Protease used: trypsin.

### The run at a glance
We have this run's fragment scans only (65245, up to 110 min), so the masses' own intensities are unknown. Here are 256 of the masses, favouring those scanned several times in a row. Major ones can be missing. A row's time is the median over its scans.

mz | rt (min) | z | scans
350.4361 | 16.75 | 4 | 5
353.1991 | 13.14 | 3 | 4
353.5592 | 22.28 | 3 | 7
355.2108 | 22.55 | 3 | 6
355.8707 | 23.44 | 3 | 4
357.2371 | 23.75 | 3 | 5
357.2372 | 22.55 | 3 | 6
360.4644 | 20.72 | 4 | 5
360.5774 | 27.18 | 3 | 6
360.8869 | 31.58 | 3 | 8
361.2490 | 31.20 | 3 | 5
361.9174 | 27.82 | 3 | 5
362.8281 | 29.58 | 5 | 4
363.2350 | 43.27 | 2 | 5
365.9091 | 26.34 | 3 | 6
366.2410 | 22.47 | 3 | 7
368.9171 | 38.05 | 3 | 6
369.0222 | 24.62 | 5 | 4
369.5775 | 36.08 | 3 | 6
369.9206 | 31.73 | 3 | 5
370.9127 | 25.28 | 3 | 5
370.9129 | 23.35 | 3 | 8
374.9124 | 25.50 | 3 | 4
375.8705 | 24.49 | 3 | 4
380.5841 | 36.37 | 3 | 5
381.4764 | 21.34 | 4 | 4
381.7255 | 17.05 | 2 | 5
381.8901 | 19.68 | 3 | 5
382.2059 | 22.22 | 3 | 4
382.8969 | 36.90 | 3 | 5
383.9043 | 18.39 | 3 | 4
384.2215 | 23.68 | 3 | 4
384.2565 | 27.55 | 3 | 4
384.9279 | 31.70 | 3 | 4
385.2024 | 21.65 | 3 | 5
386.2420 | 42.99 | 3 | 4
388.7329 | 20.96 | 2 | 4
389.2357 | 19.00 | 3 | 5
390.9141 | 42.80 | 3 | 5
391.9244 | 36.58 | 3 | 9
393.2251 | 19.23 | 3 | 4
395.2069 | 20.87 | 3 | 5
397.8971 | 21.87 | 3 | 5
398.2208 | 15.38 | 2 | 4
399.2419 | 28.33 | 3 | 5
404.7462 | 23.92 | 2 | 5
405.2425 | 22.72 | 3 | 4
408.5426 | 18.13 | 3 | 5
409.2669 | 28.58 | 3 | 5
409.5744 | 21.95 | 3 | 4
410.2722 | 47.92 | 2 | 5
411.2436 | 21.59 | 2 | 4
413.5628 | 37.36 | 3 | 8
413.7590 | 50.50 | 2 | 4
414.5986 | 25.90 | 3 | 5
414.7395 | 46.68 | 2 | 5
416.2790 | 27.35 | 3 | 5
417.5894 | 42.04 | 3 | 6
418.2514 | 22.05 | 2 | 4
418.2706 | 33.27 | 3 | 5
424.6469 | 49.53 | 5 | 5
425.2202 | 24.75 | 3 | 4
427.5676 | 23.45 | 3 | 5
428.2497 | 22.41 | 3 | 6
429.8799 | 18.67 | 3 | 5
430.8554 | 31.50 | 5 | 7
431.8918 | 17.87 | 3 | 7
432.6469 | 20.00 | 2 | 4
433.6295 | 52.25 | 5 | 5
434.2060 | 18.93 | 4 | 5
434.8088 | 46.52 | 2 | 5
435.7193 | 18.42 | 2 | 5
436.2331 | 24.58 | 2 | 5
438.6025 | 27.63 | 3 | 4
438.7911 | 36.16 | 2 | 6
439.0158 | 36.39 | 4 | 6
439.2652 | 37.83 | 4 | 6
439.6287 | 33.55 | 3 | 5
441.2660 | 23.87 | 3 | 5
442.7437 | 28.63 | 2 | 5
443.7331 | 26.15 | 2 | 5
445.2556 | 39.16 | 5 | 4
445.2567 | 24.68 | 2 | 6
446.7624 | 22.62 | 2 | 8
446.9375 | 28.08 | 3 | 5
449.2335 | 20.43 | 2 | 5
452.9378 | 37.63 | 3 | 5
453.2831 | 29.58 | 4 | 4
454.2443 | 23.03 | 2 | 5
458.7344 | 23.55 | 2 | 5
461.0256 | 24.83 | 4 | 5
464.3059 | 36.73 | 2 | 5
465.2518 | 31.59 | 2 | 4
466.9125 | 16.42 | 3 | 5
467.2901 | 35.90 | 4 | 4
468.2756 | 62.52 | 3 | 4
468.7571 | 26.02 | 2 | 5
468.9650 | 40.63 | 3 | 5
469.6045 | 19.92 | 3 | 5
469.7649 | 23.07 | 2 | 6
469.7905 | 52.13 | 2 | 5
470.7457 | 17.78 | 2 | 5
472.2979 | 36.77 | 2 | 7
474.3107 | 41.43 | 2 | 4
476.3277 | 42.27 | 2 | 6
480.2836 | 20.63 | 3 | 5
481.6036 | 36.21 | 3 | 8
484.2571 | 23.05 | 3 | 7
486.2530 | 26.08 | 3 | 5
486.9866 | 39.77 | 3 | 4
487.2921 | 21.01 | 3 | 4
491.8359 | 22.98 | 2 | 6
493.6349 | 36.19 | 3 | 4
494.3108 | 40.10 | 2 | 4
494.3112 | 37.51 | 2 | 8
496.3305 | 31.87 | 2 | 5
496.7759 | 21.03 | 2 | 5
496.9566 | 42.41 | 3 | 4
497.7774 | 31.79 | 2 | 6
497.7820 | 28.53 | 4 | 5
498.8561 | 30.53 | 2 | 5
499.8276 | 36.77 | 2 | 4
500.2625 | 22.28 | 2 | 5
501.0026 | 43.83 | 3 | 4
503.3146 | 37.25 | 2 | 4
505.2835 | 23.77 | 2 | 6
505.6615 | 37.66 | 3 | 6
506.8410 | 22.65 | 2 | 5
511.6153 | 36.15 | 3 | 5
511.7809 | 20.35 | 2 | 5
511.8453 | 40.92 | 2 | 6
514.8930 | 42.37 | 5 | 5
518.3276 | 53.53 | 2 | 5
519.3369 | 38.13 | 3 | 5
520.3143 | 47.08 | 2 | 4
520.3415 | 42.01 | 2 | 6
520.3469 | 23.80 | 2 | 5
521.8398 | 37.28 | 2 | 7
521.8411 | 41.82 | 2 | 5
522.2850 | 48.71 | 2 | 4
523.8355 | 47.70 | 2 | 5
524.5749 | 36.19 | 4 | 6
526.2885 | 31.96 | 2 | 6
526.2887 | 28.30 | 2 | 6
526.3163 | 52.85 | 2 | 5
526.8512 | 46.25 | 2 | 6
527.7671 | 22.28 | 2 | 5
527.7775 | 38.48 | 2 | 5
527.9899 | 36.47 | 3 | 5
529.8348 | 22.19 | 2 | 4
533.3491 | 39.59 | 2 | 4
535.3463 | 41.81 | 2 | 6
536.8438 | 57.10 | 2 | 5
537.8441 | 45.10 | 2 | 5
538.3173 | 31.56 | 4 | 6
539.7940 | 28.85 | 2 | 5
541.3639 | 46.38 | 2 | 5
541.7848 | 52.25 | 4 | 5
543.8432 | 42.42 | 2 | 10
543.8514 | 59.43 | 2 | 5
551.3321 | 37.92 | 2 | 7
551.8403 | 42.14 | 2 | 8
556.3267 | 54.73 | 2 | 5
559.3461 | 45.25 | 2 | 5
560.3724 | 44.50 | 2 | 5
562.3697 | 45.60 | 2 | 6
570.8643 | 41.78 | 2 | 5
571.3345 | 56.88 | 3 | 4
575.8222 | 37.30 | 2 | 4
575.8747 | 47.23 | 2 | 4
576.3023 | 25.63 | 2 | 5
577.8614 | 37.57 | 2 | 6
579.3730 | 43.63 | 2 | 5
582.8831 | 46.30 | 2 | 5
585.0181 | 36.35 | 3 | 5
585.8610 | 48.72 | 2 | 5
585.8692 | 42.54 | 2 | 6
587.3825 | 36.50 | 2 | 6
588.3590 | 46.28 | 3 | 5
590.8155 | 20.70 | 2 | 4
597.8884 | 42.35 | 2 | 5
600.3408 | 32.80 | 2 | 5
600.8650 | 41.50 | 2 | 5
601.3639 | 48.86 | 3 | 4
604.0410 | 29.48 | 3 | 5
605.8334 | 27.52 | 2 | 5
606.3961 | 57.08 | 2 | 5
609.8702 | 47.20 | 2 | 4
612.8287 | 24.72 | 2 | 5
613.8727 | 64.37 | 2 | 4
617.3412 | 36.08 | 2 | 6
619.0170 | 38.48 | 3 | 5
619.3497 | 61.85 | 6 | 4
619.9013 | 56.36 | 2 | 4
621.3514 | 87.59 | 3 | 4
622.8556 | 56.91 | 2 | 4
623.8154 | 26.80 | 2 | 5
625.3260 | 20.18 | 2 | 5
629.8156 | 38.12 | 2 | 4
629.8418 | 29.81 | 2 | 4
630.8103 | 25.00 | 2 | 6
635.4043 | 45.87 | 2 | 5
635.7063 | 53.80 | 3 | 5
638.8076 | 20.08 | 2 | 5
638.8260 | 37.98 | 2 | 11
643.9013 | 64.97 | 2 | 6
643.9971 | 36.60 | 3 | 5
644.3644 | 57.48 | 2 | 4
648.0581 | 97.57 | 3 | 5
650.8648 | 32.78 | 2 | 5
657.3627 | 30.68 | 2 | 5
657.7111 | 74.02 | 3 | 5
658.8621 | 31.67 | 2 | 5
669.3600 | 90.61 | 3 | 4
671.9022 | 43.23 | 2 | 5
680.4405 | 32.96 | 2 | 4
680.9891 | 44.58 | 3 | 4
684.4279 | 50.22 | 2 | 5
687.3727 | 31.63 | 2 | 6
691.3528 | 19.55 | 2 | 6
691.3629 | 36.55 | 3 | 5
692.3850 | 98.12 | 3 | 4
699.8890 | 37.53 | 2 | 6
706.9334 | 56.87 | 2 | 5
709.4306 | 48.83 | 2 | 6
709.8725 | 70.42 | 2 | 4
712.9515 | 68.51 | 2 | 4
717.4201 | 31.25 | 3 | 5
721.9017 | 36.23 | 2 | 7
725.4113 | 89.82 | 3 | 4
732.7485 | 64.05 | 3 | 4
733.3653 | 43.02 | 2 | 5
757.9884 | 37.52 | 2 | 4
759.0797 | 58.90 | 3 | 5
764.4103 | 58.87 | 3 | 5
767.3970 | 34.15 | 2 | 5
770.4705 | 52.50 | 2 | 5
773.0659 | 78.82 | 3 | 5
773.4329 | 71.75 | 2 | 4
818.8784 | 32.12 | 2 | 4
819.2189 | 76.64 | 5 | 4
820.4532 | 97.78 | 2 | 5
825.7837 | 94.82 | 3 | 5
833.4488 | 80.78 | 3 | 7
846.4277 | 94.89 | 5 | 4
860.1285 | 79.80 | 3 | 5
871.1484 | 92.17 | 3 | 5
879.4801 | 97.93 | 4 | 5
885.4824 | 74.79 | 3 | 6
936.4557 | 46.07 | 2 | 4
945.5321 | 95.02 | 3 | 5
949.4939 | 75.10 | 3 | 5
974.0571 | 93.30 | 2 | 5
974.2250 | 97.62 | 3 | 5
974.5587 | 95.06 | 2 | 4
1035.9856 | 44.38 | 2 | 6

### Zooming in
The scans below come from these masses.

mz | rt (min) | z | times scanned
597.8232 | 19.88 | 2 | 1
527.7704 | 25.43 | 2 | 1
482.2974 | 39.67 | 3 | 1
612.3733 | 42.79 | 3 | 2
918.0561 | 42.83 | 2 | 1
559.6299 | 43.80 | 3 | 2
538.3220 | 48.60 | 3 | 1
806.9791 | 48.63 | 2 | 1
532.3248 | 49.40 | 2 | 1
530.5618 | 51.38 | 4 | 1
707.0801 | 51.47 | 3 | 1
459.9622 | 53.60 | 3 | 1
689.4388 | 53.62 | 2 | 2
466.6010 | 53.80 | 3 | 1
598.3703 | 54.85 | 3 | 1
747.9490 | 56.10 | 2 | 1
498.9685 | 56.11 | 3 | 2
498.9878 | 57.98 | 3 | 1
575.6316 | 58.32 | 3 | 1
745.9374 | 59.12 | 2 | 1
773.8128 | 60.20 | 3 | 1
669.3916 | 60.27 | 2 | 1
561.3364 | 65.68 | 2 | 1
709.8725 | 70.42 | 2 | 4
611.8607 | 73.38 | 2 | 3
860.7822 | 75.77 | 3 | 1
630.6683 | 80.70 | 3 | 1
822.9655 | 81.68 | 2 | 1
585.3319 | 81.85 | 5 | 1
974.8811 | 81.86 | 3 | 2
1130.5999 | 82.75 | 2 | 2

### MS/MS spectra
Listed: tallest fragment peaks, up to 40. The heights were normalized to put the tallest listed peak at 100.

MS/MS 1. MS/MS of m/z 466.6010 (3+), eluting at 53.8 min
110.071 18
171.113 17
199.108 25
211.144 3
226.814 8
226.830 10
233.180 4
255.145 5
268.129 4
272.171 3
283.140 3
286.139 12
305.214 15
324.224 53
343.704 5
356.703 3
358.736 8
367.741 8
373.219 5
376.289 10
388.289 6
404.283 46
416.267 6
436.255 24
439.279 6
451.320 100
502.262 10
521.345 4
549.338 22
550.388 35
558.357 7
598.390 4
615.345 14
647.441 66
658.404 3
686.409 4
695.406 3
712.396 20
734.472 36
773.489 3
Identified fragments: 272.17 y(2)+ +PR; 373.22 y(3)+ +T; 502.26 y(4)+ +E; 615.35 y(5)+ +L; 712.40 y(6)+ +P; 356.70 y(6)++; 436.26 b(1)+ +(+304.21)-M; 549.34 b(2)+ +L; 343.70 b(3)++ +H; 255.15 y(2)-NH3+; 521.35 a(2)+; 658.40 a(3)+; 110.07 imm(H); 305.21 cleaved tag
Top candidate: (+304.21)-MLHPLETPR (prob. 99%)

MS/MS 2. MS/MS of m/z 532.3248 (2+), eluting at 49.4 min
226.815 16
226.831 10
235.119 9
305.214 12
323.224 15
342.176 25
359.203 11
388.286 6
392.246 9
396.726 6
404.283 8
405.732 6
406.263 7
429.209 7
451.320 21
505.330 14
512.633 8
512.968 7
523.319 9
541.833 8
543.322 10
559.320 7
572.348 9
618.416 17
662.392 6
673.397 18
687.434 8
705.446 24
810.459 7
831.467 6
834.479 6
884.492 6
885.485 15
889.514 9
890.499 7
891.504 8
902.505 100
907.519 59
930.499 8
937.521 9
Identified fragments: 359.20 y(3)+ +PSR; 559.32 y(5)+ +LS; 392.25 b(1)+ +(+304.21)-S; 505.33 b(2)+ +L; 618.42 b(3)+ +L; 705.45 b(4)+ +S; 342.18 y(3)-NH3+; 429.21 y(4)-NH3+; 687.43 b(4)-H2O+; 523.32 parent-H2O++; 305.21 cleaved tag
Top candidate: (+304.21)-SLLSPSR (prob. 70%)

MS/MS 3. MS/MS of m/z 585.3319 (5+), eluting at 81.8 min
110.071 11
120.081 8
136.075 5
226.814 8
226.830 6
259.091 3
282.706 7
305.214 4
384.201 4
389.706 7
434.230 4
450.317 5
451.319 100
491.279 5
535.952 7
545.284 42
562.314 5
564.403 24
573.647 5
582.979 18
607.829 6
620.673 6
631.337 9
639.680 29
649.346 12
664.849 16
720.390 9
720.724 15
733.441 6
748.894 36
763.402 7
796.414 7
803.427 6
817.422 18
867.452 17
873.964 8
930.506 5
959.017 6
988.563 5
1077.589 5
Identified fragments: 451.32 y(1)+ +K(+304.21); 564.40 y(2)+ +L; 282.71 y(2)++; 491.28 b(2)+ +(+304.21)-DA; 562.31 b(3)+ +A; 649.35 b(4)+ +S; 796.41 b(5)+ +F; 867.45 b(6)+ +A; 1077.59 b(8)+ +PL; 607.83 b(9)++ +H; 664.85 b(10)++ +N; 748.89 b(12)++ +PA; 817.42 b(13)++ +H; 545.28 b(13)+++; 873.96 b(14)++ +L; 582.98 b(14)+++; 930.51 b(15)++ +I; 620.67 b(15)+++; 959.02 b(16)++ +G; 639.68 b(16)+++; 720.39 b(18)+++ +IE; 763.40 b(19)+++ +E; 631.34 b(4)-H2O+; 259.09 EE internal; 110.07 imm(H); 120.08 imm(F); 305.21 cleaved tag; 720.72 b(18)+++ isotope
Top candidate: (+304.21)-DAASFAPLHNPAHLIGIEEALK(+304.21) (prob. 99%)

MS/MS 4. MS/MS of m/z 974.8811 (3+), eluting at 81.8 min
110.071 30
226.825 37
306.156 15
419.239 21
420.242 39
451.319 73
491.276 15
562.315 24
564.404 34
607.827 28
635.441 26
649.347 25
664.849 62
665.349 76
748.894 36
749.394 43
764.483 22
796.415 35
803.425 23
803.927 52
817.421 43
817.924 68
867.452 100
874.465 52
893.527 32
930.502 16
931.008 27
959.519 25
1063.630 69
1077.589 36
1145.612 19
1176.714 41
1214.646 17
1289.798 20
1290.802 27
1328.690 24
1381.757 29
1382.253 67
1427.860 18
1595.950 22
The same neutral mass as scan 3, at another charge and at about the same time. Shared peaks include scan 3's b(8)+, b(9)++, b(10)++, b(12)++, b(13)++, b(15)++, y(1)+ and y(2)+.
Identified fragments: 451.32 y(1)+ +K(+304.21); 564.40 y(2)+ +L; 635.44 y(3)+ +A; 764.48 y(4)+ +E; 893.53 y(5)+ +E; 1063.63 y(7)+ +GI; 1176.71 y(8)+ +I; 1289.80 y(9)+ +L; 420.24 b(1)+ +(+304.21)-D; 491.28 b(2)+ +A; 562.32 b(3)+ +A; 649.35 b(4)+ +S; 796.42 b(5)+ +F; 867.45 b(6)+ +A; 1077.59 b(8)+ +PL; 1214.65 b(9)+ +H; 607.83 b(9)++; 1328.69 b(10)+ +N; 664.85 b(10)++; 748.89 b(12)++ +PA; 817.42 b(13)++ +H; 930.50 b(15)++ +LI; 306.16 PAH internal; 419.24 APLH internal; 110.07 imm(H); 665.35 b(10)++ isotope; 749.39 b(12)++ isotope; 817.92 b(13)++ isotope; 931.01 b(15)++ isotope; 1290.80 y(9)+ isotope
Top candidate: (+304.21)-DAASFAPLHNPAHLIGIEEALK(+304.21) (prob. 99%)

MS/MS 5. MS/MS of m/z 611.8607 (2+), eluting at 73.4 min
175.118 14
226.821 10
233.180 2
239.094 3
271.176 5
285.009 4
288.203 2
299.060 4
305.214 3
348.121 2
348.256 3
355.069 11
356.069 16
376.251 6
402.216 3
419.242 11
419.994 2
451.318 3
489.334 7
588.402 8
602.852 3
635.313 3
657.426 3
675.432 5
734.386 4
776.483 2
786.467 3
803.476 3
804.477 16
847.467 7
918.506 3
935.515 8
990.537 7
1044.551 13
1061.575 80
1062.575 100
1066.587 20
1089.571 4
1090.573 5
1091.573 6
Identified fragments: 175.12 y(1)+ +R; 288.20 y(2)+ +L; 419.24 y(3)+ +M; 635.31 y(5)+ +SE; 734.39 y(6)+ +V; 847.47 y(7)+ +L; 376.25 b(1)+ +(+304.21)-A; 489.33 b(2)+ +L; 588.40 b(3)+ +V; 675.43 b(4)+ +S; 804.48 b(5)+ +E; 935.52 b(6)+ +M; 271.18 y(2)-NH3+; 402.22 y(3)-NH3+; 657.43 b(4)-H2O+; 786.47 b(5)-H2O+; 348.26 a(1)+; 776.48 a(5)+; 602.85 parent-H2O++; 348.12 SEM internal; 305.21 cleaved tag
Top candidate: (+304.21)-ALVSEMLR (prob. 99%)

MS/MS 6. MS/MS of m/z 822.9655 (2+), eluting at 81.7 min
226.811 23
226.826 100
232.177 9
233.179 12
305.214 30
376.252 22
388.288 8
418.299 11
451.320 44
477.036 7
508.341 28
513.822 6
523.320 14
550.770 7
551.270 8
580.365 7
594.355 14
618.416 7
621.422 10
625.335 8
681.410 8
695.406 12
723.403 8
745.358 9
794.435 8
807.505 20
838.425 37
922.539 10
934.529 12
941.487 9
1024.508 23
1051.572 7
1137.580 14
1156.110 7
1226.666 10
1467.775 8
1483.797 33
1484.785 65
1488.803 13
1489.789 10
Identified fragments: 451.32 y(1)+ +K(+304.21); 508.34 y(2)+ +G; 621.42 y(3)+ +L; 807.51 y(4)+ +W; 922.54 y(5)+ +N(+0.98); 1051.57 y(6)+ +E; 376.25 b(1)+ +(+304.21)-A; 523.32 b(2)+ +F; 594.36 b(3)+ +A; 723.40 b(4)+ +E; 838.43 b(5)+ +N(+0.98); 1024.51 b(6)+ +W; 1137.58 b(7)+ +L; 695.41 a(4)+; 305.21 cleaved tag
Top candidate: (+304.21)-AFAEN(+0.98)WLGK(+304.21) (prob. 99%)

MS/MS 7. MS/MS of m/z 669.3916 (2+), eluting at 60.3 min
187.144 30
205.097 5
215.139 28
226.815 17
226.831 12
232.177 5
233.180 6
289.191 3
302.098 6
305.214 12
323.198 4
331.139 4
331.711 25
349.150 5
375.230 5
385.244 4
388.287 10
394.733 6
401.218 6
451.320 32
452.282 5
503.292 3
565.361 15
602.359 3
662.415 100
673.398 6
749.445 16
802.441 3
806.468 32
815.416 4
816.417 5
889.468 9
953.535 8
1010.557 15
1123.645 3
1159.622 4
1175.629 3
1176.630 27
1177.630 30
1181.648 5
Identified fragments: 451.32 y(1)+ +K(+304.21); 565.36 y(2)+ +N; 662.42 y(3)+ +P; 749.45 y(4)+ +S; 806.47 y(5)+ +G; 953.54 y(6)+ +F; 1010.56 y(7)+ +G; 1123.65 y(8)+ +I; 215.14 b(2)+ +TI; 385.24 b(4)+ +IG; 394.73 y(5)-H2O++; 187.14 a(2)+; 205.10 GF internal; 349.15 GFGS internal; 305.21 cleaved tag
Top candidate: TIIGFGSPNK(+304.21) (prob. 99%)

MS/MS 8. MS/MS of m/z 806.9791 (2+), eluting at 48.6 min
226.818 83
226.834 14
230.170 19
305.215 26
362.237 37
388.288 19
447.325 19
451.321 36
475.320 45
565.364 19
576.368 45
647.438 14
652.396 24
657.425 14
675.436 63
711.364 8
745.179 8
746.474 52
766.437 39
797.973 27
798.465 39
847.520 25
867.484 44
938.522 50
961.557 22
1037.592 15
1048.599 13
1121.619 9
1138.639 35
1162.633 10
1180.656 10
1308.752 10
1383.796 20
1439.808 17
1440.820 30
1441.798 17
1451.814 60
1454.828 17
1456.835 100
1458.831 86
Identified fragments: 451.32 y(1)+ +K(+304.21); 565.36 y(2)+ +N; 652.40 y(3)+ +S; 766.44 y(4)+ +N; 867.48 y(5)+ +T; 938.52 y(6)+ +A; 1037.59 y(7)+ +V; 1138.64 y(8)+ +T; 362.24 b(1)+ +(+304.21)-G; 475.32 b(2)+ +I; 576.37 b(3)+ +T; 675.44 b(4)+ +V; 746.47 b(5)+ +A; 847.52 b(6)+ +T; 961.56 b(7)+ +N; 1048.60 b(8)+ +S; 1162.63 b(9)+ +N; 1121.62 y(8)-NH3+; 657.43 b(4)-H2O+; 447.33 a(2)+; 647.44 a(4)+; 797.97 parent-H2O++; 798.47 parent-NH3++; 305.22 cleaved tag
Top candidate: (+304.21)-GITVATNSNK(+304.21) (prob. 99%)

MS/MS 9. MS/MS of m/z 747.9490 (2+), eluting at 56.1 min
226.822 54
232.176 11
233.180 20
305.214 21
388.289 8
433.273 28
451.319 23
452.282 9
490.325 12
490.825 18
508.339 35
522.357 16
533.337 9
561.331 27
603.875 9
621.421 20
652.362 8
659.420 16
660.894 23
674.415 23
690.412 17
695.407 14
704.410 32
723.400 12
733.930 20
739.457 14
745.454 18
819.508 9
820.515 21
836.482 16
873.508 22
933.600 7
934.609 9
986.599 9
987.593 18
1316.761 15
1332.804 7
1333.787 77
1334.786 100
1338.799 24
Identified fragments: 451.32 y(1)+ +K(+304.21); 522.36 y(2)+ +A; 659.42 y(3)+ +H; 452.28 b(1)+ +(+304.21)-F; 652.36 b(3)+ +AE; 723.40 b(4)+ +A; 836.48 b(5)+ +I; 695.41 a(4)+; 305.21 cleaved tag
Top candidate: (+304.21)-FAEAIHAK(+304.21) (prob. 90%)
Looks chimeric with: (+304.21)-QQLAQLGK(+304.21), charge 2, m/z 747.47; its peaks: 508.34 y(2)+; 561.33 b(2)+; 621.42 y(3)+; 674.42 b(3)+; 745.45 b(4)+; 820.52 y(5)+; 873.51 b(5)+; 933.60 y(6)+; 986.60 b(6)+

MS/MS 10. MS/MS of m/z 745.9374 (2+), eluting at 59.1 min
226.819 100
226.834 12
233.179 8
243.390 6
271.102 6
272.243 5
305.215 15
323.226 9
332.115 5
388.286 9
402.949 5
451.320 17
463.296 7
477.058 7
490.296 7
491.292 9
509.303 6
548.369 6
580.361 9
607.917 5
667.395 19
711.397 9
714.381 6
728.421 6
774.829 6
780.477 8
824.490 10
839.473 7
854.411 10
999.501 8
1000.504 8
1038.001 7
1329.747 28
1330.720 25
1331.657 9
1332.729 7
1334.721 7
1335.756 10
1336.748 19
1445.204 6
Identified fragments: 451.32 y(1)+ +K(+304.21); 580.36 y(2)+ +E; 667.40 y(3)+ +S; 780.48 y(4)+ +I; 509.30 b(2)+ +(+304.21)-GF; 711.40 b(4)+ +TT; 824.49 b(5)+ +I; 491.29 b(2)-H2O+; 305.22 cleaved tag
Top candidate: (+304.21)-GFTTISEK(+304.21) (prob. 99%)

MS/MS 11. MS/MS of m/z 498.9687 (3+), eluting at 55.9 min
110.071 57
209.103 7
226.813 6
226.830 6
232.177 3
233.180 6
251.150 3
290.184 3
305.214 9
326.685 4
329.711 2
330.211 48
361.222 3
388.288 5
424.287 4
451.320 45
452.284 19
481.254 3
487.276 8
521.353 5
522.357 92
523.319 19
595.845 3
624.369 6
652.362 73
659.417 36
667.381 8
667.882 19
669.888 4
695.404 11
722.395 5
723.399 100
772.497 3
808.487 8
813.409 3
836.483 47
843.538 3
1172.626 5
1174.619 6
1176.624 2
The same neutral mass as scan 9, in a different charge state and at about the same time. Recurring here: scan 9's b(1)+, b(3)+, b(4)+, b(5)+, y(1)+, y(2)+ and y(3)+.
Identified fragments: 451.32 y(1)+ +K(+304.21); 522.36 y(2)+ +A; 659.42 y(3)+ +H; 330.21 y(3)++; 772.50 y(4)+ +I; 843.54 y(5)+ +A; 452.28 b(1)+ +(+304.21)-F; 523.32 b(2)+ +A; 652.36 b(3)+ +E; 723.40 b(4)+ +A; 836.48 b(5)+ +I; 487.28 b(6)++ +H; 424.29 a(1)+; 624.37 a(3)+; 695.40 a(4)+; 808.49 a(5)+; 209.10 HA internal; 251.15 IH internal; 110.07 imm(H); 305.21 cleaved tag
Top candidate: (+304.21)-FAEAIHAK(+304.21) (prob. 99%)

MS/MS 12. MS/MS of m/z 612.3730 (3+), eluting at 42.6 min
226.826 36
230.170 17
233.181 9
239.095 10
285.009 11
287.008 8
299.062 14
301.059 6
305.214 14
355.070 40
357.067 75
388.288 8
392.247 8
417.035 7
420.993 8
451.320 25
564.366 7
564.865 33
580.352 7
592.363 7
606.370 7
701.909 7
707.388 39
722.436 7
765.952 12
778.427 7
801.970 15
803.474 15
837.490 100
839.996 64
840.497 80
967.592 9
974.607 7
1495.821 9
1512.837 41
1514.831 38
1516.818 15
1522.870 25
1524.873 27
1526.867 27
Identified fragments: 451.32 y(1)+ +K(+304.21); 564.87 y(5)++; 722.44 y(8)++ +SLD; 392.25 b(1)+ +(+304.21)-S; 592.36 b(3)+ +SL; 707.39 b(4)+ +D; 778.43 b(5)+ +A; 564.37 a(3)+; 606.37 parent-H2O+++; 305.21 cleaved tag
Top candidate: (+304.21)-SSLDASSK(+304.21)K(+304.21) (prob. 99%)

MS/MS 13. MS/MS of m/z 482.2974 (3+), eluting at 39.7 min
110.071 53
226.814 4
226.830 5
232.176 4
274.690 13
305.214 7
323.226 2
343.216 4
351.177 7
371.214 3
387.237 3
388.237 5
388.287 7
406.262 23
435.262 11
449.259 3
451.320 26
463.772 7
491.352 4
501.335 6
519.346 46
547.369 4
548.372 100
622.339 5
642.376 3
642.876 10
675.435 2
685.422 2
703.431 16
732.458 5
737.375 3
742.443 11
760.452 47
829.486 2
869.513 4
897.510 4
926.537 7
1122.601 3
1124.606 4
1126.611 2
Identified fragments: 451.32 y(1)+ +K(+304.21); 548.37 y(2)+ +P; 274.69 y(2)++; 343.22 y(3)++ +H; 829.49 y(5)+ +SG; 926.54 y(6)+ +P; 463.77 y(6)++; 406.26 b(1)+ +(+304.21)-T; 519.35 b(2)+ +L; 703.43 b(4)+ +PS; 760.45 b(5)+ +G; 897.51 b(6)+ +H; 449.26 b(6)++; 501.34 b(2)-H2O+; 491.35 a(2)+; 675.44 a(4)+; 732.46 a(5)+; 869.51 a(6)+; 110.07 imm(H); 305.21 cleaved tag
Top candidate: (+304.21)-TLPSGHPK(+304.21) (prob. 99%)

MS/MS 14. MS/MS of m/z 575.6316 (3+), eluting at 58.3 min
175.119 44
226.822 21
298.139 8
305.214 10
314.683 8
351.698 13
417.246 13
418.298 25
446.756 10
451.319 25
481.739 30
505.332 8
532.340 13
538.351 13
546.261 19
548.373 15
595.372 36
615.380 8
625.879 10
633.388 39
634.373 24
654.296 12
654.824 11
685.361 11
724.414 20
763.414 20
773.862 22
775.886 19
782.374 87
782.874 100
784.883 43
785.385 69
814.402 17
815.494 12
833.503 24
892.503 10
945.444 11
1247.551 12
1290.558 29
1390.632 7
Identified fragments: 175.12 y(1)+ +R; 417.25 y(3)+ +IE; 351.70 y(5)++ +RE; 481.74 y(7)++ +ME; 546.26 y(8)++ +E; 654.30 y(10)++ +SE; 418.30 b(1)+ +(+304.21)-I; 505.33 b(2)+ +S; 634.37 b(3)+ +E; 763.41 b(4)+ +E; 654.82 b(8)++; 775.89 b(10)++ +IE; 685.36 y(5)-NH3+; 814.40 y(6)-NH3+; 945.44 y(7)-NH3+; 1290.56 y(10)-NH3+; 305.21 cleaved tag
Top candidate: (+304.21)-ISEEMEREIER (prob. 99%)
Looks chimeric with: (+304.21)-LNTLSPAEGSK(+304.21), charge 3, m/z 575.67; its peaks: 451.32 y(1)+; 532.34 b(2)+; 538.35 y(2)+; 595.37 y(3)+; 633.39 b(3)+; 724.41 y(4)+; 833.50 b(5)+; 892.50 y(6)+

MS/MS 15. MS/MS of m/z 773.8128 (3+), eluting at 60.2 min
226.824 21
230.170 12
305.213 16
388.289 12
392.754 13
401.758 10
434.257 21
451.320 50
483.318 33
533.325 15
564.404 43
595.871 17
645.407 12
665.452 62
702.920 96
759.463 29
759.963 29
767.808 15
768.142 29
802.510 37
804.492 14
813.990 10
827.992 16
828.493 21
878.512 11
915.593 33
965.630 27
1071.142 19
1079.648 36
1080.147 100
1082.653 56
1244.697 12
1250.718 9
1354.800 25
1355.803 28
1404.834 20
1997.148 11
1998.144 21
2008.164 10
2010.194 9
Identified fragments: 451.32 y(1)+ +K(+304.21); 564.40 y(2)+ +L; 665.45 y(3)+ +T; 802.51 y(4)+ +H; 401.76 y(4)++; 915.59 y(5)+ +I; 1354.80 y(9)+; 434.26 b(1)+ +(+304.21)-E; 533.33 b(2)+ +V; 965.63 b(3)+ +K(+304.21); 483.32 b(3)++; 595.87 b(5)++ +PQ; 645.41 b(6)++ +V; 1404.83 b(7)+ +D; 702.92 b(7)++; 759.46 b(8)++ +I; 827.99 b(9)++ +H; 878.51 b(10)++ +T; 392.75 y(4)-H2O++; 767.81 parent-H2O+++; 768.14 parent-NH3+++; 305.21 cleaved tag; 759.96 b(8)++ isotope; 828.49 b(9)++ isotope; 1355.80 y(9)+ isotope
Top candidate: (+304.21)-EVK(+304.21)PQVDIHTLK(+304.21) (prob. 99%)

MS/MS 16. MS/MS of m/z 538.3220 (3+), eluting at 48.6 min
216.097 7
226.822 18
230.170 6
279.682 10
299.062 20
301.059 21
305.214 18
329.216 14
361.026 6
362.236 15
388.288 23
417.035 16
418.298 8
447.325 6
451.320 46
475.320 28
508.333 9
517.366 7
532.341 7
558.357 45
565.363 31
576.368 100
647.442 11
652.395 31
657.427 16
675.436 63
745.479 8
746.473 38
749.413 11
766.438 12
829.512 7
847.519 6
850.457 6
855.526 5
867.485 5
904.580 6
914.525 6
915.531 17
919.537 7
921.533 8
Same neutral mass as scan 8, at another charge and at about the same time. Recurring here: scan 8's b(4)+, b(5)+, b(6)+, y(1)+, y(2)+, y(3)+, y(4)+ and y(5)+.
Identified fragments: 451.32 y(1)+ +K(+304.21); 565.36 y(2)+ +N; 652.40 y(3)+ +S; 766.44 y(4)+ +N; 867.49 y(5)+ +T; 362.24 b(1)+ +(+304.21)-G; 475.32 b(2)+ +I; 576.37 b(3)+ +T; 675.44 b(4)+ +V; 746.47 b(5)+ +A; 847.52 b(6)+ +T; 749.41 y(4)-NH3+; 850.46 y(5)-NH3+; 558.36 b(3)-H2O+; 657.43 b(4)-H2O+; 829.51 b(6)-H2O+; 447.33 a(2)+; 647.44 a(4)+; 216.10 TN internal; 305.21 cleaved tag
Top candidate: (+304.21)-GITVATNSNK(+304.21) (prob. 99%)

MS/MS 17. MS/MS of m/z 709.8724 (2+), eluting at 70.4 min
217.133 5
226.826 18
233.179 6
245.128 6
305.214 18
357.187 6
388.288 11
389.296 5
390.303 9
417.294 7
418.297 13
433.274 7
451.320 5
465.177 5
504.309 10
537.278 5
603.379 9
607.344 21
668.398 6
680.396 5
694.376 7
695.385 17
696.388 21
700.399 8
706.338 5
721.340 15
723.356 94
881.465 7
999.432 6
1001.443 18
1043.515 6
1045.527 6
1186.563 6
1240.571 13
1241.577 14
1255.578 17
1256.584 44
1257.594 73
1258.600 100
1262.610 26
Identified fragments: 537.28 y(4)+; 723.36 y(5)+ +W; 1001.44 y(7)+ +YD; 418.30 b(1)+ +(+304.21)-I; 696.39 b(3)+ +YD; 1045.53 b(5)+ +WY; 357.19 y(3)-NH3+; 390.30 a(1)+; 668.40 a(3)+; 465.18 YDW internal; 305.21 cleaved tag
Top candidate: (+304.21)-IYDWYQAR (prob. 99%)

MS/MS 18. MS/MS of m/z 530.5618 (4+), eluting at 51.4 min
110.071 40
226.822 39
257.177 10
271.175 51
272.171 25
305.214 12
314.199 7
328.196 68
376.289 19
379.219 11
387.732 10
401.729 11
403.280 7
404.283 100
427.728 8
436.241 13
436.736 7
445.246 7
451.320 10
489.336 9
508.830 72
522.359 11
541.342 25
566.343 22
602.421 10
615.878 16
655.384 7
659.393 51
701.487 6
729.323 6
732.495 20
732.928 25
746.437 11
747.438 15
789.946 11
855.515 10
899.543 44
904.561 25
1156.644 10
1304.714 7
Identified fragments: 451.32 y(1)+ +K(+304.21); 522.36 y(2)+ +A; 732.50 y(4)+ +PI; 508.83 y(6)++ +QR; 566.34 y(7)++ +D; 615.88 y(8)++ +V; 659.39 y(9)++ +S; 732.93 y(10)++ +F; 789.95 y(11)++ +N; 404.28 b(1)+ +(+304.21)-V; 541.34 b(2)+ +H; 271.18 b(2)++; 655.38 b(3)+ +N; 328.20 b(3)++; 401.73 b(4)++ +F; 445.25 b(5)++ +S; 436.24 b(5)-H2O++; 436.74 b(5)-NH3++; 376.29 a(1)+; 110.07 imm(H); 305.21 cleaved tag
Top candidate: (+304.21)-VHNFSVDQRPIAK(+304.21) (prob. 99%)

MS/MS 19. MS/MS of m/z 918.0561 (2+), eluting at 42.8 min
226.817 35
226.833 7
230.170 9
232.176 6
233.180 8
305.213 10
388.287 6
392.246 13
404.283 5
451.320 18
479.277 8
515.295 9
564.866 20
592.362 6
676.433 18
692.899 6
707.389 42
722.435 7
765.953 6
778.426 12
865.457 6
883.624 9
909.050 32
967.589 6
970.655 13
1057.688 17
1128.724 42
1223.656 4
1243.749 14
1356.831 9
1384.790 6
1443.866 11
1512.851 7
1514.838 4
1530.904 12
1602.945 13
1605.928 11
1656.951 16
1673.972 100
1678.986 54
The same neutral mass as scan 12, at another charge and at about the same time. Recurring here: scan 12's b(1)+, b(3)+, b(4)+, b(5)+, y(1)+, y(5)++ and y(8)++.
Identified fragments: 451.32 y(1)+ +K(+304.21); 883.62 y(2)+ +K(+304.21); 970.66 y(3)+ +S; 1057.69 y(4)+ +S; 1128.72 y(5)+ +A; 564.87 y(5)++; 1243.75 y(6)+ +D; 1356.83 y(7)+ +L; 1443.87 y(8)+ +S; 722.44 y(8)++; 392.25 b(1)+ +(+304.21)-S; 479.28 b(2)+ +S; 592.36 b(3)+ +L; 707.39 b(4)+ +D; 778.43 b(5)+ +A; 865.46 b(6)+ +S; 1384.79 b(8)+ +SK(+304.21); 692.90 b(8)++; 909.05 parent-H2O++; 305.21 cleaved tag
Top candidate: (+304.21)-SSLDASSK(+304.21)K(+304.21) (prob. 99%)

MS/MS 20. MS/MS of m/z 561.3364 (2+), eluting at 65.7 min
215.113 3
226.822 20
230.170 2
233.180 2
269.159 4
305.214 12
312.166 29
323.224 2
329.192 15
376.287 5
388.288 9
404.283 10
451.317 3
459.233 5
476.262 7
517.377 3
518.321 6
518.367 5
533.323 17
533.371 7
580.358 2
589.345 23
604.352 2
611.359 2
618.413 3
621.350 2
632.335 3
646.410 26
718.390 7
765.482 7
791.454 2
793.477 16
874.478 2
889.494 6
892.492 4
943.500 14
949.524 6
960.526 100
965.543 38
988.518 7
Identified fragments: 329.19 y(3)+ +PGR; 476.26 y(4)+ +F; 589.35 y(5)+ +L; 718.39 y(6)+ +E; 404.28 b(1)+ +(+304.21)-V; 533.32 b(2)+ +E; 646.41 b(3)+ +L; 793.48 b(4)+ +F; 215.11 y(2)-NH3+; 312.17 y(3)-NH3+; 459.23 y(4)-NH3+; 376.29 a(1)+; 618.41 a(3)+; 765.48 a(4)+; 305.21 cleaved tag
Top candidate: (+304.21)-VELFPGR (prob. 95%)

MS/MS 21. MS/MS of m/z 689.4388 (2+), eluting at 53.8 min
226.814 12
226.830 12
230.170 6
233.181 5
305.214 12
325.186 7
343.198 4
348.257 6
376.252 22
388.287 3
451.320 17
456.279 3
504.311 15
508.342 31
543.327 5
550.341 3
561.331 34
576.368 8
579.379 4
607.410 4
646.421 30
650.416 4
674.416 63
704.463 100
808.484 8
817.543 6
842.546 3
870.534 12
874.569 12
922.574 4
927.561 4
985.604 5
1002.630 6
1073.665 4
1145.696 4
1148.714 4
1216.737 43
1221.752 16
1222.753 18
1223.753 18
Identified fragments: 451.32 y(1)+ +K(+304.21); 508.34 y(2)+ +G; 607.41 y(3)+ +V; 704.46 y(4)+ +P; 817.54 y(5)+ +L; 874.57 y(6)+ +G; 1002.63 y(7)+ +Q; 376.25 b(1)+ +(+304.21)-A; 504.31 b(2)+ +Q; 561.33 b(3)+ +G; 674.42 b(4)+ +L; 870.53 b(6)+ +PV; 927.56 b(7)+ +G; 985.60 y(7)-NH3+; 348.26 a(1)+; 646.42 a(4)+; 842.55 a(6)+; 305.21 cleaved tag
Top candidate: (+304.21)-AQGLPVGK(+304.21) (prob. 99%)

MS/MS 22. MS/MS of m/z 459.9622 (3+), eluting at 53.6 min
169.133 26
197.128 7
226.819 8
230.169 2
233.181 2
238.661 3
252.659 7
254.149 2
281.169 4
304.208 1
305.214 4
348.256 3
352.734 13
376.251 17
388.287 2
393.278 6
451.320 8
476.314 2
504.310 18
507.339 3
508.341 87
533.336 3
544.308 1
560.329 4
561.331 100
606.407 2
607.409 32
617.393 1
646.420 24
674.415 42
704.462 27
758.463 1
The same neutral mass as scan 21, at another charge and at about the same time. Shared peaks include scan 21's b(1)+, b(2)+, b(3)+, b(4)+, y(1)+, y(2)+, y(3)+ and y(4)+.
Identified fragments: 451.32 y(1)+ +K(+304.21); 508.34 y(2)+ +G; 607.41 y(3)+ +V; 304.21 y(3)++; 704.46 y(4)+ +P; 352.73 y(4)++; 376.25 b(1)+ +(+304.21)-A; 504.31 b(2)+ +Q; 561.33 b(3)+ +G; 674.42 b(4)+ +L; 544.31 b(3)-NH3+; 348.26 a(1)+; 476.31 a(2)+; 533.34 a(3)+; 646.42 a(4)+; 169.13 PV-CO internal; 197.13 PV internal; 254.15 PVG internal; 305.21 cleaved tag
Top candidate: (+304.21)-AQGLPVGK(+304.21) (prob. 99%)

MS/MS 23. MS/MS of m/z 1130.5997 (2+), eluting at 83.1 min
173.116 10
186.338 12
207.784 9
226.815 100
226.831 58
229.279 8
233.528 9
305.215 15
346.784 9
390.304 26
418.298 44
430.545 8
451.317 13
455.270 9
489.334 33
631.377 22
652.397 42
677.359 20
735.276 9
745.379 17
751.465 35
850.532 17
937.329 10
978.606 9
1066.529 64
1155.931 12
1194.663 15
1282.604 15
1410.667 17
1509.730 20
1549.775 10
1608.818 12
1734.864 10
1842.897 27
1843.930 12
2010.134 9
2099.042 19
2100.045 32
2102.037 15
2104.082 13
Identified fragments: no ion series assigned
Top candidate: unidentified

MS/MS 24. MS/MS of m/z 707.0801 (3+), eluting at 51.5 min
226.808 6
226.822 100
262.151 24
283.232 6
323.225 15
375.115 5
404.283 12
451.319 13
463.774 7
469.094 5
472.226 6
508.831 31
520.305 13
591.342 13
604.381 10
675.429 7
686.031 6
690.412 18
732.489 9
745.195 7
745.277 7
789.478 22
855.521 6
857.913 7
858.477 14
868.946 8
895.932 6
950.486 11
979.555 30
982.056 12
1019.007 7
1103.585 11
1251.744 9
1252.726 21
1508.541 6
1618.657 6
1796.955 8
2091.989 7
Same neutral mass as scan 18, in a different charge state and at about the same time. Shared peaks include that scan's b(1)+, y(1)+, y(4)+ and y(6)++.
Identified fragments: 451.32 y(1)+ +K(+304.21); 732.49 y(4)+ +PIA; 508.83 y(6)++ +QR; 858.48 y(12)++; 404.28 b(1)+ +(+304.21)-V; 1103.59 b(7)+
Top candidate: (+304.21)-VHNFSVDQRPIAK(+304.21) (prob. 90%)

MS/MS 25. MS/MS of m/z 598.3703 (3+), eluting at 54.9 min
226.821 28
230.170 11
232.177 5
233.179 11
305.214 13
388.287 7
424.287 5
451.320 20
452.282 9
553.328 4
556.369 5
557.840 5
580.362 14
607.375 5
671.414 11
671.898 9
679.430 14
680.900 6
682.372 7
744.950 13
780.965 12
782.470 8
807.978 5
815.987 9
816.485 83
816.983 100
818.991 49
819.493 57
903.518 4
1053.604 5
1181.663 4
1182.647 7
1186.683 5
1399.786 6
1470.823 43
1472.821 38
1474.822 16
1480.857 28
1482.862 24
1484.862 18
Identified fragments: 451.32 y(1)+ +K(+304.21); 580.36 y(2)+ +E; 679.43 y(3)+ +V; 556.37 y(4)++ +K(+304.21); 671.41 y(6)++ +TE; 452.28 b(1)+ +(+304.21)-F; 553.33 b(2)+ +T; 682.37 b(3)+ +E; 557.84 b(4)++ +K(+304.21); 607.38 b(5)++ +V; 671.90 b(6)++ +E; 424.29 a(1)+; 305.21 cleaved tag
Top candidate: (+304.21)-FTEK(+304.21)VEK(+304.21) (prob. 90%)

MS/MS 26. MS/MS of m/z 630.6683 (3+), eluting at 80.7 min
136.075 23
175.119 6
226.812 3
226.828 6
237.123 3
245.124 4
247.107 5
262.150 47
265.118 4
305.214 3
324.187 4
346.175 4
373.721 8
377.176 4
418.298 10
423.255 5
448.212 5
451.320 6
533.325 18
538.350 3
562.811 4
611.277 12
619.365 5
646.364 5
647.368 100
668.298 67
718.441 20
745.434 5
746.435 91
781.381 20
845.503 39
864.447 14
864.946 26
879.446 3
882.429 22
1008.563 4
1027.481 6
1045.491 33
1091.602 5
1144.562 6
Identified fragments: 175.12 y(1)+ +R; 262.15 y(2)+ +S; 377.18 y(3)+ +N(+0.98); 448.21 y(4)+ +A; 611.28 y(5)+ +Y; 668.30 y(6)+ +G; 781.38 y(7)+ +L; 882.43 y(8)+ +T; 1045.49 y(9)+ +Y; 1144.56 y(10)+ +V; 418.30 b(1)+ +(+304.21)-L; 533.33 b(2)+ +D; 647.37 b(3)+ +N; 746.44 b(4)+ +V; 845.50 b(5)+ +V; 1008.56 b(6)+ +Y; 245.12 y(2)-NH3+; 1027.48 y(9)-H2O+; 1091.60 b(7)-H2O+; 718.44 a(4)+; 237.12 YT-CO internal; 247.11 YT-H2O internal; 265.12 YT internal; 136.08 imm(Y); 305.21 cleaved tag
Top candidate: (+304.21)-LDNVVYTLGYAN(+0.98)SR (prob. 99%)

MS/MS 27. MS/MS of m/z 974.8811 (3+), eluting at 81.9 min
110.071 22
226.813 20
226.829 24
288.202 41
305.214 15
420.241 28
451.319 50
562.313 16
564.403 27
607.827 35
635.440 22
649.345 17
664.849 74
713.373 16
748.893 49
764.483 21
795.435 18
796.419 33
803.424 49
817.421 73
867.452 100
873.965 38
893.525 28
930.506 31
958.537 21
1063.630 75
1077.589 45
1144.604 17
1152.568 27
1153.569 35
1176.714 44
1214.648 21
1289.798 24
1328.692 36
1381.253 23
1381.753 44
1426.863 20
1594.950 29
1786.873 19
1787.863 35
The same precursor as scan 4 and at about the same time. The peaks in common include scan 4's y(1)+, y(2)+, y(3)+, y(4)+, y(5)+, y(7)+, y(8)+ and y(9)+.
Identified fragments: 451.32 y(1)+ +K(+304.21); 564.40 y(2)+ +L; 635.44 y(3)+ +A; 764.48 y(4)+ +E; 893.53 y(5)+ +E; 1063.63 y(7)+ +GI; 1176.71 y(8)+ +I; 1289.80 y(9)+ +L; 1426.86 y(10)+ +H; 1594.95 y(12)+ +PA; 420.24 b(1)+ +(+304.21)-D; 562.31 b(3)+ +AA; 649.35 b(4)+ +S; 796.42 b(5)+ +F; 867.45 b(6)+ +A; 1077.59 b(8)+ +PL; 1214.65 b(9)+ +H; 607.83 b(9)++; 1328.69 b(10)+ +N; 664.85 b(10)++; 713.37 b(11)++ +P; 748.89 b(12)++ +A; 817.42 b(13)++ +H; 873.97 b(14)++ +L; 930.51 b(15)++ +I; 1144.60 b(19)++; 110.07 imm(H); 305.21 cleaved tag
Top candidate: (+304.21)-DAASFAPLHNPAHLIGIEEALK(+304.21) (prob. 99%)

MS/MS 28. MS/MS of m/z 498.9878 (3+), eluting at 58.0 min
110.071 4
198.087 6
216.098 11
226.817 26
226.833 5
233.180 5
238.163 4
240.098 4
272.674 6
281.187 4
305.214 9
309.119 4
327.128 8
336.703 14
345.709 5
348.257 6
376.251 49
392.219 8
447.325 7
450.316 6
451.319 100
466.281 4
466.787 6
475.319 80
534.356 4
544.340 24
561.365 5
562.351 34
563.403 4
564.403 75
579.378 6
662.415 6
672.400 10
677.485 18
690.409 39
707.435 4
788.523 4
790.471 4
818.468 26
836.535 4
Identified fragments: 451.32 y(1)+ +K(+304.21); 564.40 y(2)+ +I; 677.49 y(3)+ +L; 376.25 b(1)+ +(+304.21)-A; 475.32 b(2)+ +V; 562.35 b(3)+ +S; 690.41 b(4)+ +Q; 818.47 b(5)+ +Q; 788.52 y(4)-NH3+; 544.34 b(3)-H2O+; 672.40 b(4)-H2O+; 348.26 a(1)+; 447.33 a(2)+; 534.36 a(3)+; 662.42 a(4)+; 790.47 a(5)+; 198.09 SQ-H2O internal; 216.10 SQ internal; 305.21 cleaved tag
Top candidate: (+304.21)-AVSQQLIK(+304.21) (prob. 99%)

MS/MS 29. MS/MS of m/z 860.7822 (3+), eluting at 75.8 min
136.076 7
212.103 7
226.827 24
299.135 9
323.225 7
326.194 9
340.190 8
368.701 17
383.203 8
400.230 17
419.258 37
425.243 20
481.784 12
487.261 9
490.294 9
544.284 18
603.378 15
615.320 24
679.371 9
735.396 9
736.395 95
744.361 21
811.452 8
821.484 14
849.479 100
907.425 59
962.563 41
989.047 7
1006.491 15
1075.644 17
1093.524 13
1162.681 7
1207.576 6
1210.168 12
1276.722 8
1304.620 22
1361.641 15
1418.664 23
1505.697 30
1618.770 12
Identified fragments: 400.23 y(3)+ +PQR; 487.26 y(4)+ +S; 544.28 y(5)+ +G; 615.32 y(6)+ +A; 744.36 y(7)+ +E; 907.43 y(8)+ +Y; 1006.49 y(9)+ +V; 1093.52 y(10)+ +S; 1207.58 y(11)+ +N; 1304.62 y(12)+ +P; 1361.64 y(13)+ +G; 1418.66 y(14)+ +G; 1505.70 y(15)+ +S; 1618.77 y(16)+ +L; 419.26 b(1)+ +(+304.21)-N; 679.37 b(3)+ +PY; 736.40 b(4)+ +G; 849.48 b(5)+ +I; 962.56 b(6)+ +I; 1075.64 b(7)+ +L; 1162.68 b(8)+ +S; 1276.72 b(10)+ +GG; 383.20 y(3)-NH3+; 821.48 a(5)+; 212.10 PN internal; 299.14 PNS internal; 136.08 imm(Y)
Top candidate: (+304.21)-NPYGIILSGGPNSVYEAGSPQR (prob. 99%)

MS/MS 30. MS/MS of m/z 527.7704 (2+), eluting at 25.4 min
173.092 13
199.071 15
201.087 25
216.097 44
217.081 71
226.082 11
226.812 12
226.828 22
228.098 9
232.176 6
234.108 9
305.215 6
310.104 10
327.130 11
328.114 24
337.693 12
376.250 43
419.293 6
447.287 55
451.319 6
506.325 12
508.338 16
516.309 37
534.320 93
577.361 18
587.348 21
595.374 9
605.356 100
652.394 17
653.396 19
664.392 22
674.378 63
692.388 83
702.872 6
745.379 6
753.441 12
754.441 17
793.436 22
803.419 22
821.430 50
Identified fragments: 234.11 y(2)+ +NT; 376.25 b(1)+ +(+304.21)-A; 447.29 b(2)+ +A; 534.32 b(3)+ +S; 605.36 b(4)+ +A; 692.39 b(5)+ +S; 821.43 b(6)+ +E; 216.10 y(2)-H2O+; 217.08 y(2)-NH3+; 516.31 b(3)-H2O+; 587.35 b(4)-H2O+; 674.38 b(5)-H2O+; 803.42 b(6)-H2O+; 419.29 a(2)+; 506.33 a(3)+; 577.36 a(4)+; 664.39 a(5)+; 793.44 a(6)+; 305.22 cleaved tag
Top candidate: (+304.21)-AASASENT (prob. 99%)

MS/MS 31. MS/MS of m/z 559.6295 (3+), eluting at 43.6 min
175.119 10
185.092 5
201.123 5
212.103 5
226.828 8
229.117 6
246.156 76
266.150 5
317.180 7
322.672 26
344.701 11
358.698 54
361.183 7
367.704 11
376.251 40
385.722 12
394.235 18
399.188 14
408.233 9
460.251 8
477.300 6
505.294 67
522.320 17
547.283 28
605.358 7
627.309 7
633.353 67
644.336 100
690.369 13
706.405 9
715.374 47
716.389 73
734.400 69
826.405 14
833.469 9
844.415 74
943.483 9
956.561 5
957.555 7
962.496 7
Identified fragments: no ion series assigned
Top candidate: unknown

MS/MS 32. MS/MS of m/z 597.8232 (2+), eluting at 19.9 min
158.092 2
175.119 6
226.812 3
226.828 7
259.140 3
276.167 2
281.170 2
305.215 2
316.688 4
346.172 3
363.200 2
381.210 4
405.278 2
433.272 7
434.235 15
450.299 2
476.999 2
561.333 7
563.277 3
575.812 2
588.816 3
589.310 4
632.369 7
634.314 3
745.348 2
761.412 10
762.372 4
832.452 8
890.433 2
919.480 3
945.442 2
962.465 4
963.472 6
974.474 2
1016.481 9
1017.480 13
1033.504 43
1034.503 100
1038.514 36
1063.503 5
Identified fragments: 175.12 y(1)+ +R; 276.17 y(2)+ +T; 363.20 y(3)+ +S; 434.24 y(4)+ +A; 563.28 y(5)+ +E; 634.31 y(6)+ +A; 762.37 y(7)+ +Q; 433.27 b(1)+ +(+304.21)-Q; 561.33 b(2)+ +Q; 632.37 b(3)+ +A; 761.41 b(4)+ +E; 832.45 b(5)+ +A; 919.48 b(6)+ +S; 158.09 y(1)-NH3+; 259.14 y(2)-NH3+; 346.17 y(3)-NH3+; 745.35 y(7)-NH3+; 405.28 a(1)+; 588.82 parent-H2O++; 589.31 parent-NH3++; 305.22 cleaved tag
Top candidate: (+304.21)-QQAEASTR (prob. 99%)

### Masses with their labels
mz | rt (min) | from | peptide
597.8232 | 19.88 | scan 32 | (+304.21)-QQAEASTR
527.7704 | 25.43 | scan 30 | (+304.21)-AASASENT
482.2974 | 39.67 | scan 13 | (+304.21)-TLPSGHPK(+304.21)
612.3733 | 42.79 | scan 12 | (+304.21)-SSLDASSK(+304.21)K(+304.21)
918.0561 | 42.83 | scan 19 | (+304.21)-SSLDASSK(+304.21)K(+304.21)
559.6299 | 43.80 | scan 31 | not assigned
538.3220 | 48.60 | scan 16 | (+304.21)-GITVATNSNK(+304.21)
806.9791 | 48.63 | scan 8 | (+304.21)-GITVATNSNK(+304.21)
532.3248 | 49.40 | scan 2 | (+304.21)-SLLSPSR (uncertain)
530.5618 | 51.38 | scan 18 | (+304.21)-VHNFSVDQRPIAK(+304.21)
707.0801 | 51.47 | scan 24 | (+304.21)-VHNFSVDQRPIAK(+304.21)
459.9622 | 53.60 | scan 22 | (+304.21)-AQGLPVGK(+304.21)
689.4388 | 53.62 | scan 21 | (+304.21)-AQGLPVGK(+304.21)
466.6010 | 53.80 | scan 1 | (+304.21)-MLHPLETPR
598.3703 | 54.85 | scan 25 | (+304.21)-FTEK(+304.21)VEK(+304.21)
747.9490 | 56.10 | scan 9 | (+304.21)-FAEAIHAK(+304.21)
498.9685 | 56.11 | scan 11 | (+304.21)-FAEAIHAK(+304.21)
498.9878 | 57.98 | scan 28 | (+304.21)-AVSQQLIK(+304.21)
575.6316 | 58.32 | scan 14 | (+304.21)-ISEEMEREIER
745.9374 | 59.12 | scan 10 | (+304.21)-GFTTISEK(+304.21)
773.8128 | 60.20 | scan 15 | (+304.21)-EVK(+304.21)PQVDIHTLK(+304.21)
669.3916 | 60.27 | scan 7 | TIIGFGSPNK(+304.21)
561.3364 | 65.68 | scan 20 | (+304.21)-VELFPGR
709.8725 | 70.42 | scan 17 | (+304.21)-IYDWYQAR
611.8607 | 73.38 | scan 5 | (+304.21)-ALVSEMLR
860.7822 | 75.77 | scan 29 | (+304.21)-NPYGIILSGGPNSVYEAGSPQR
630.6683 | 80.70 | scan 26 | (+304.21)-LDNVVYTLGYAN(+0.98)SR
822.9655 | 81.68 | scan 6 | (+304.21)-AFAEN(+0.98)WLGK(+304.21)
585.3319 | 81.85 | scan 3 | (+304.21)-DAASFAPLHNPAHLIGIEEALK(+304.21)
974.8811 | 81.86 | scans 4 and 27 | (+304.21)-DAASFAPLHNPAHLIGIEEALK(+304.21)
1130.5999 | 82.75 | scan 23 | not assigned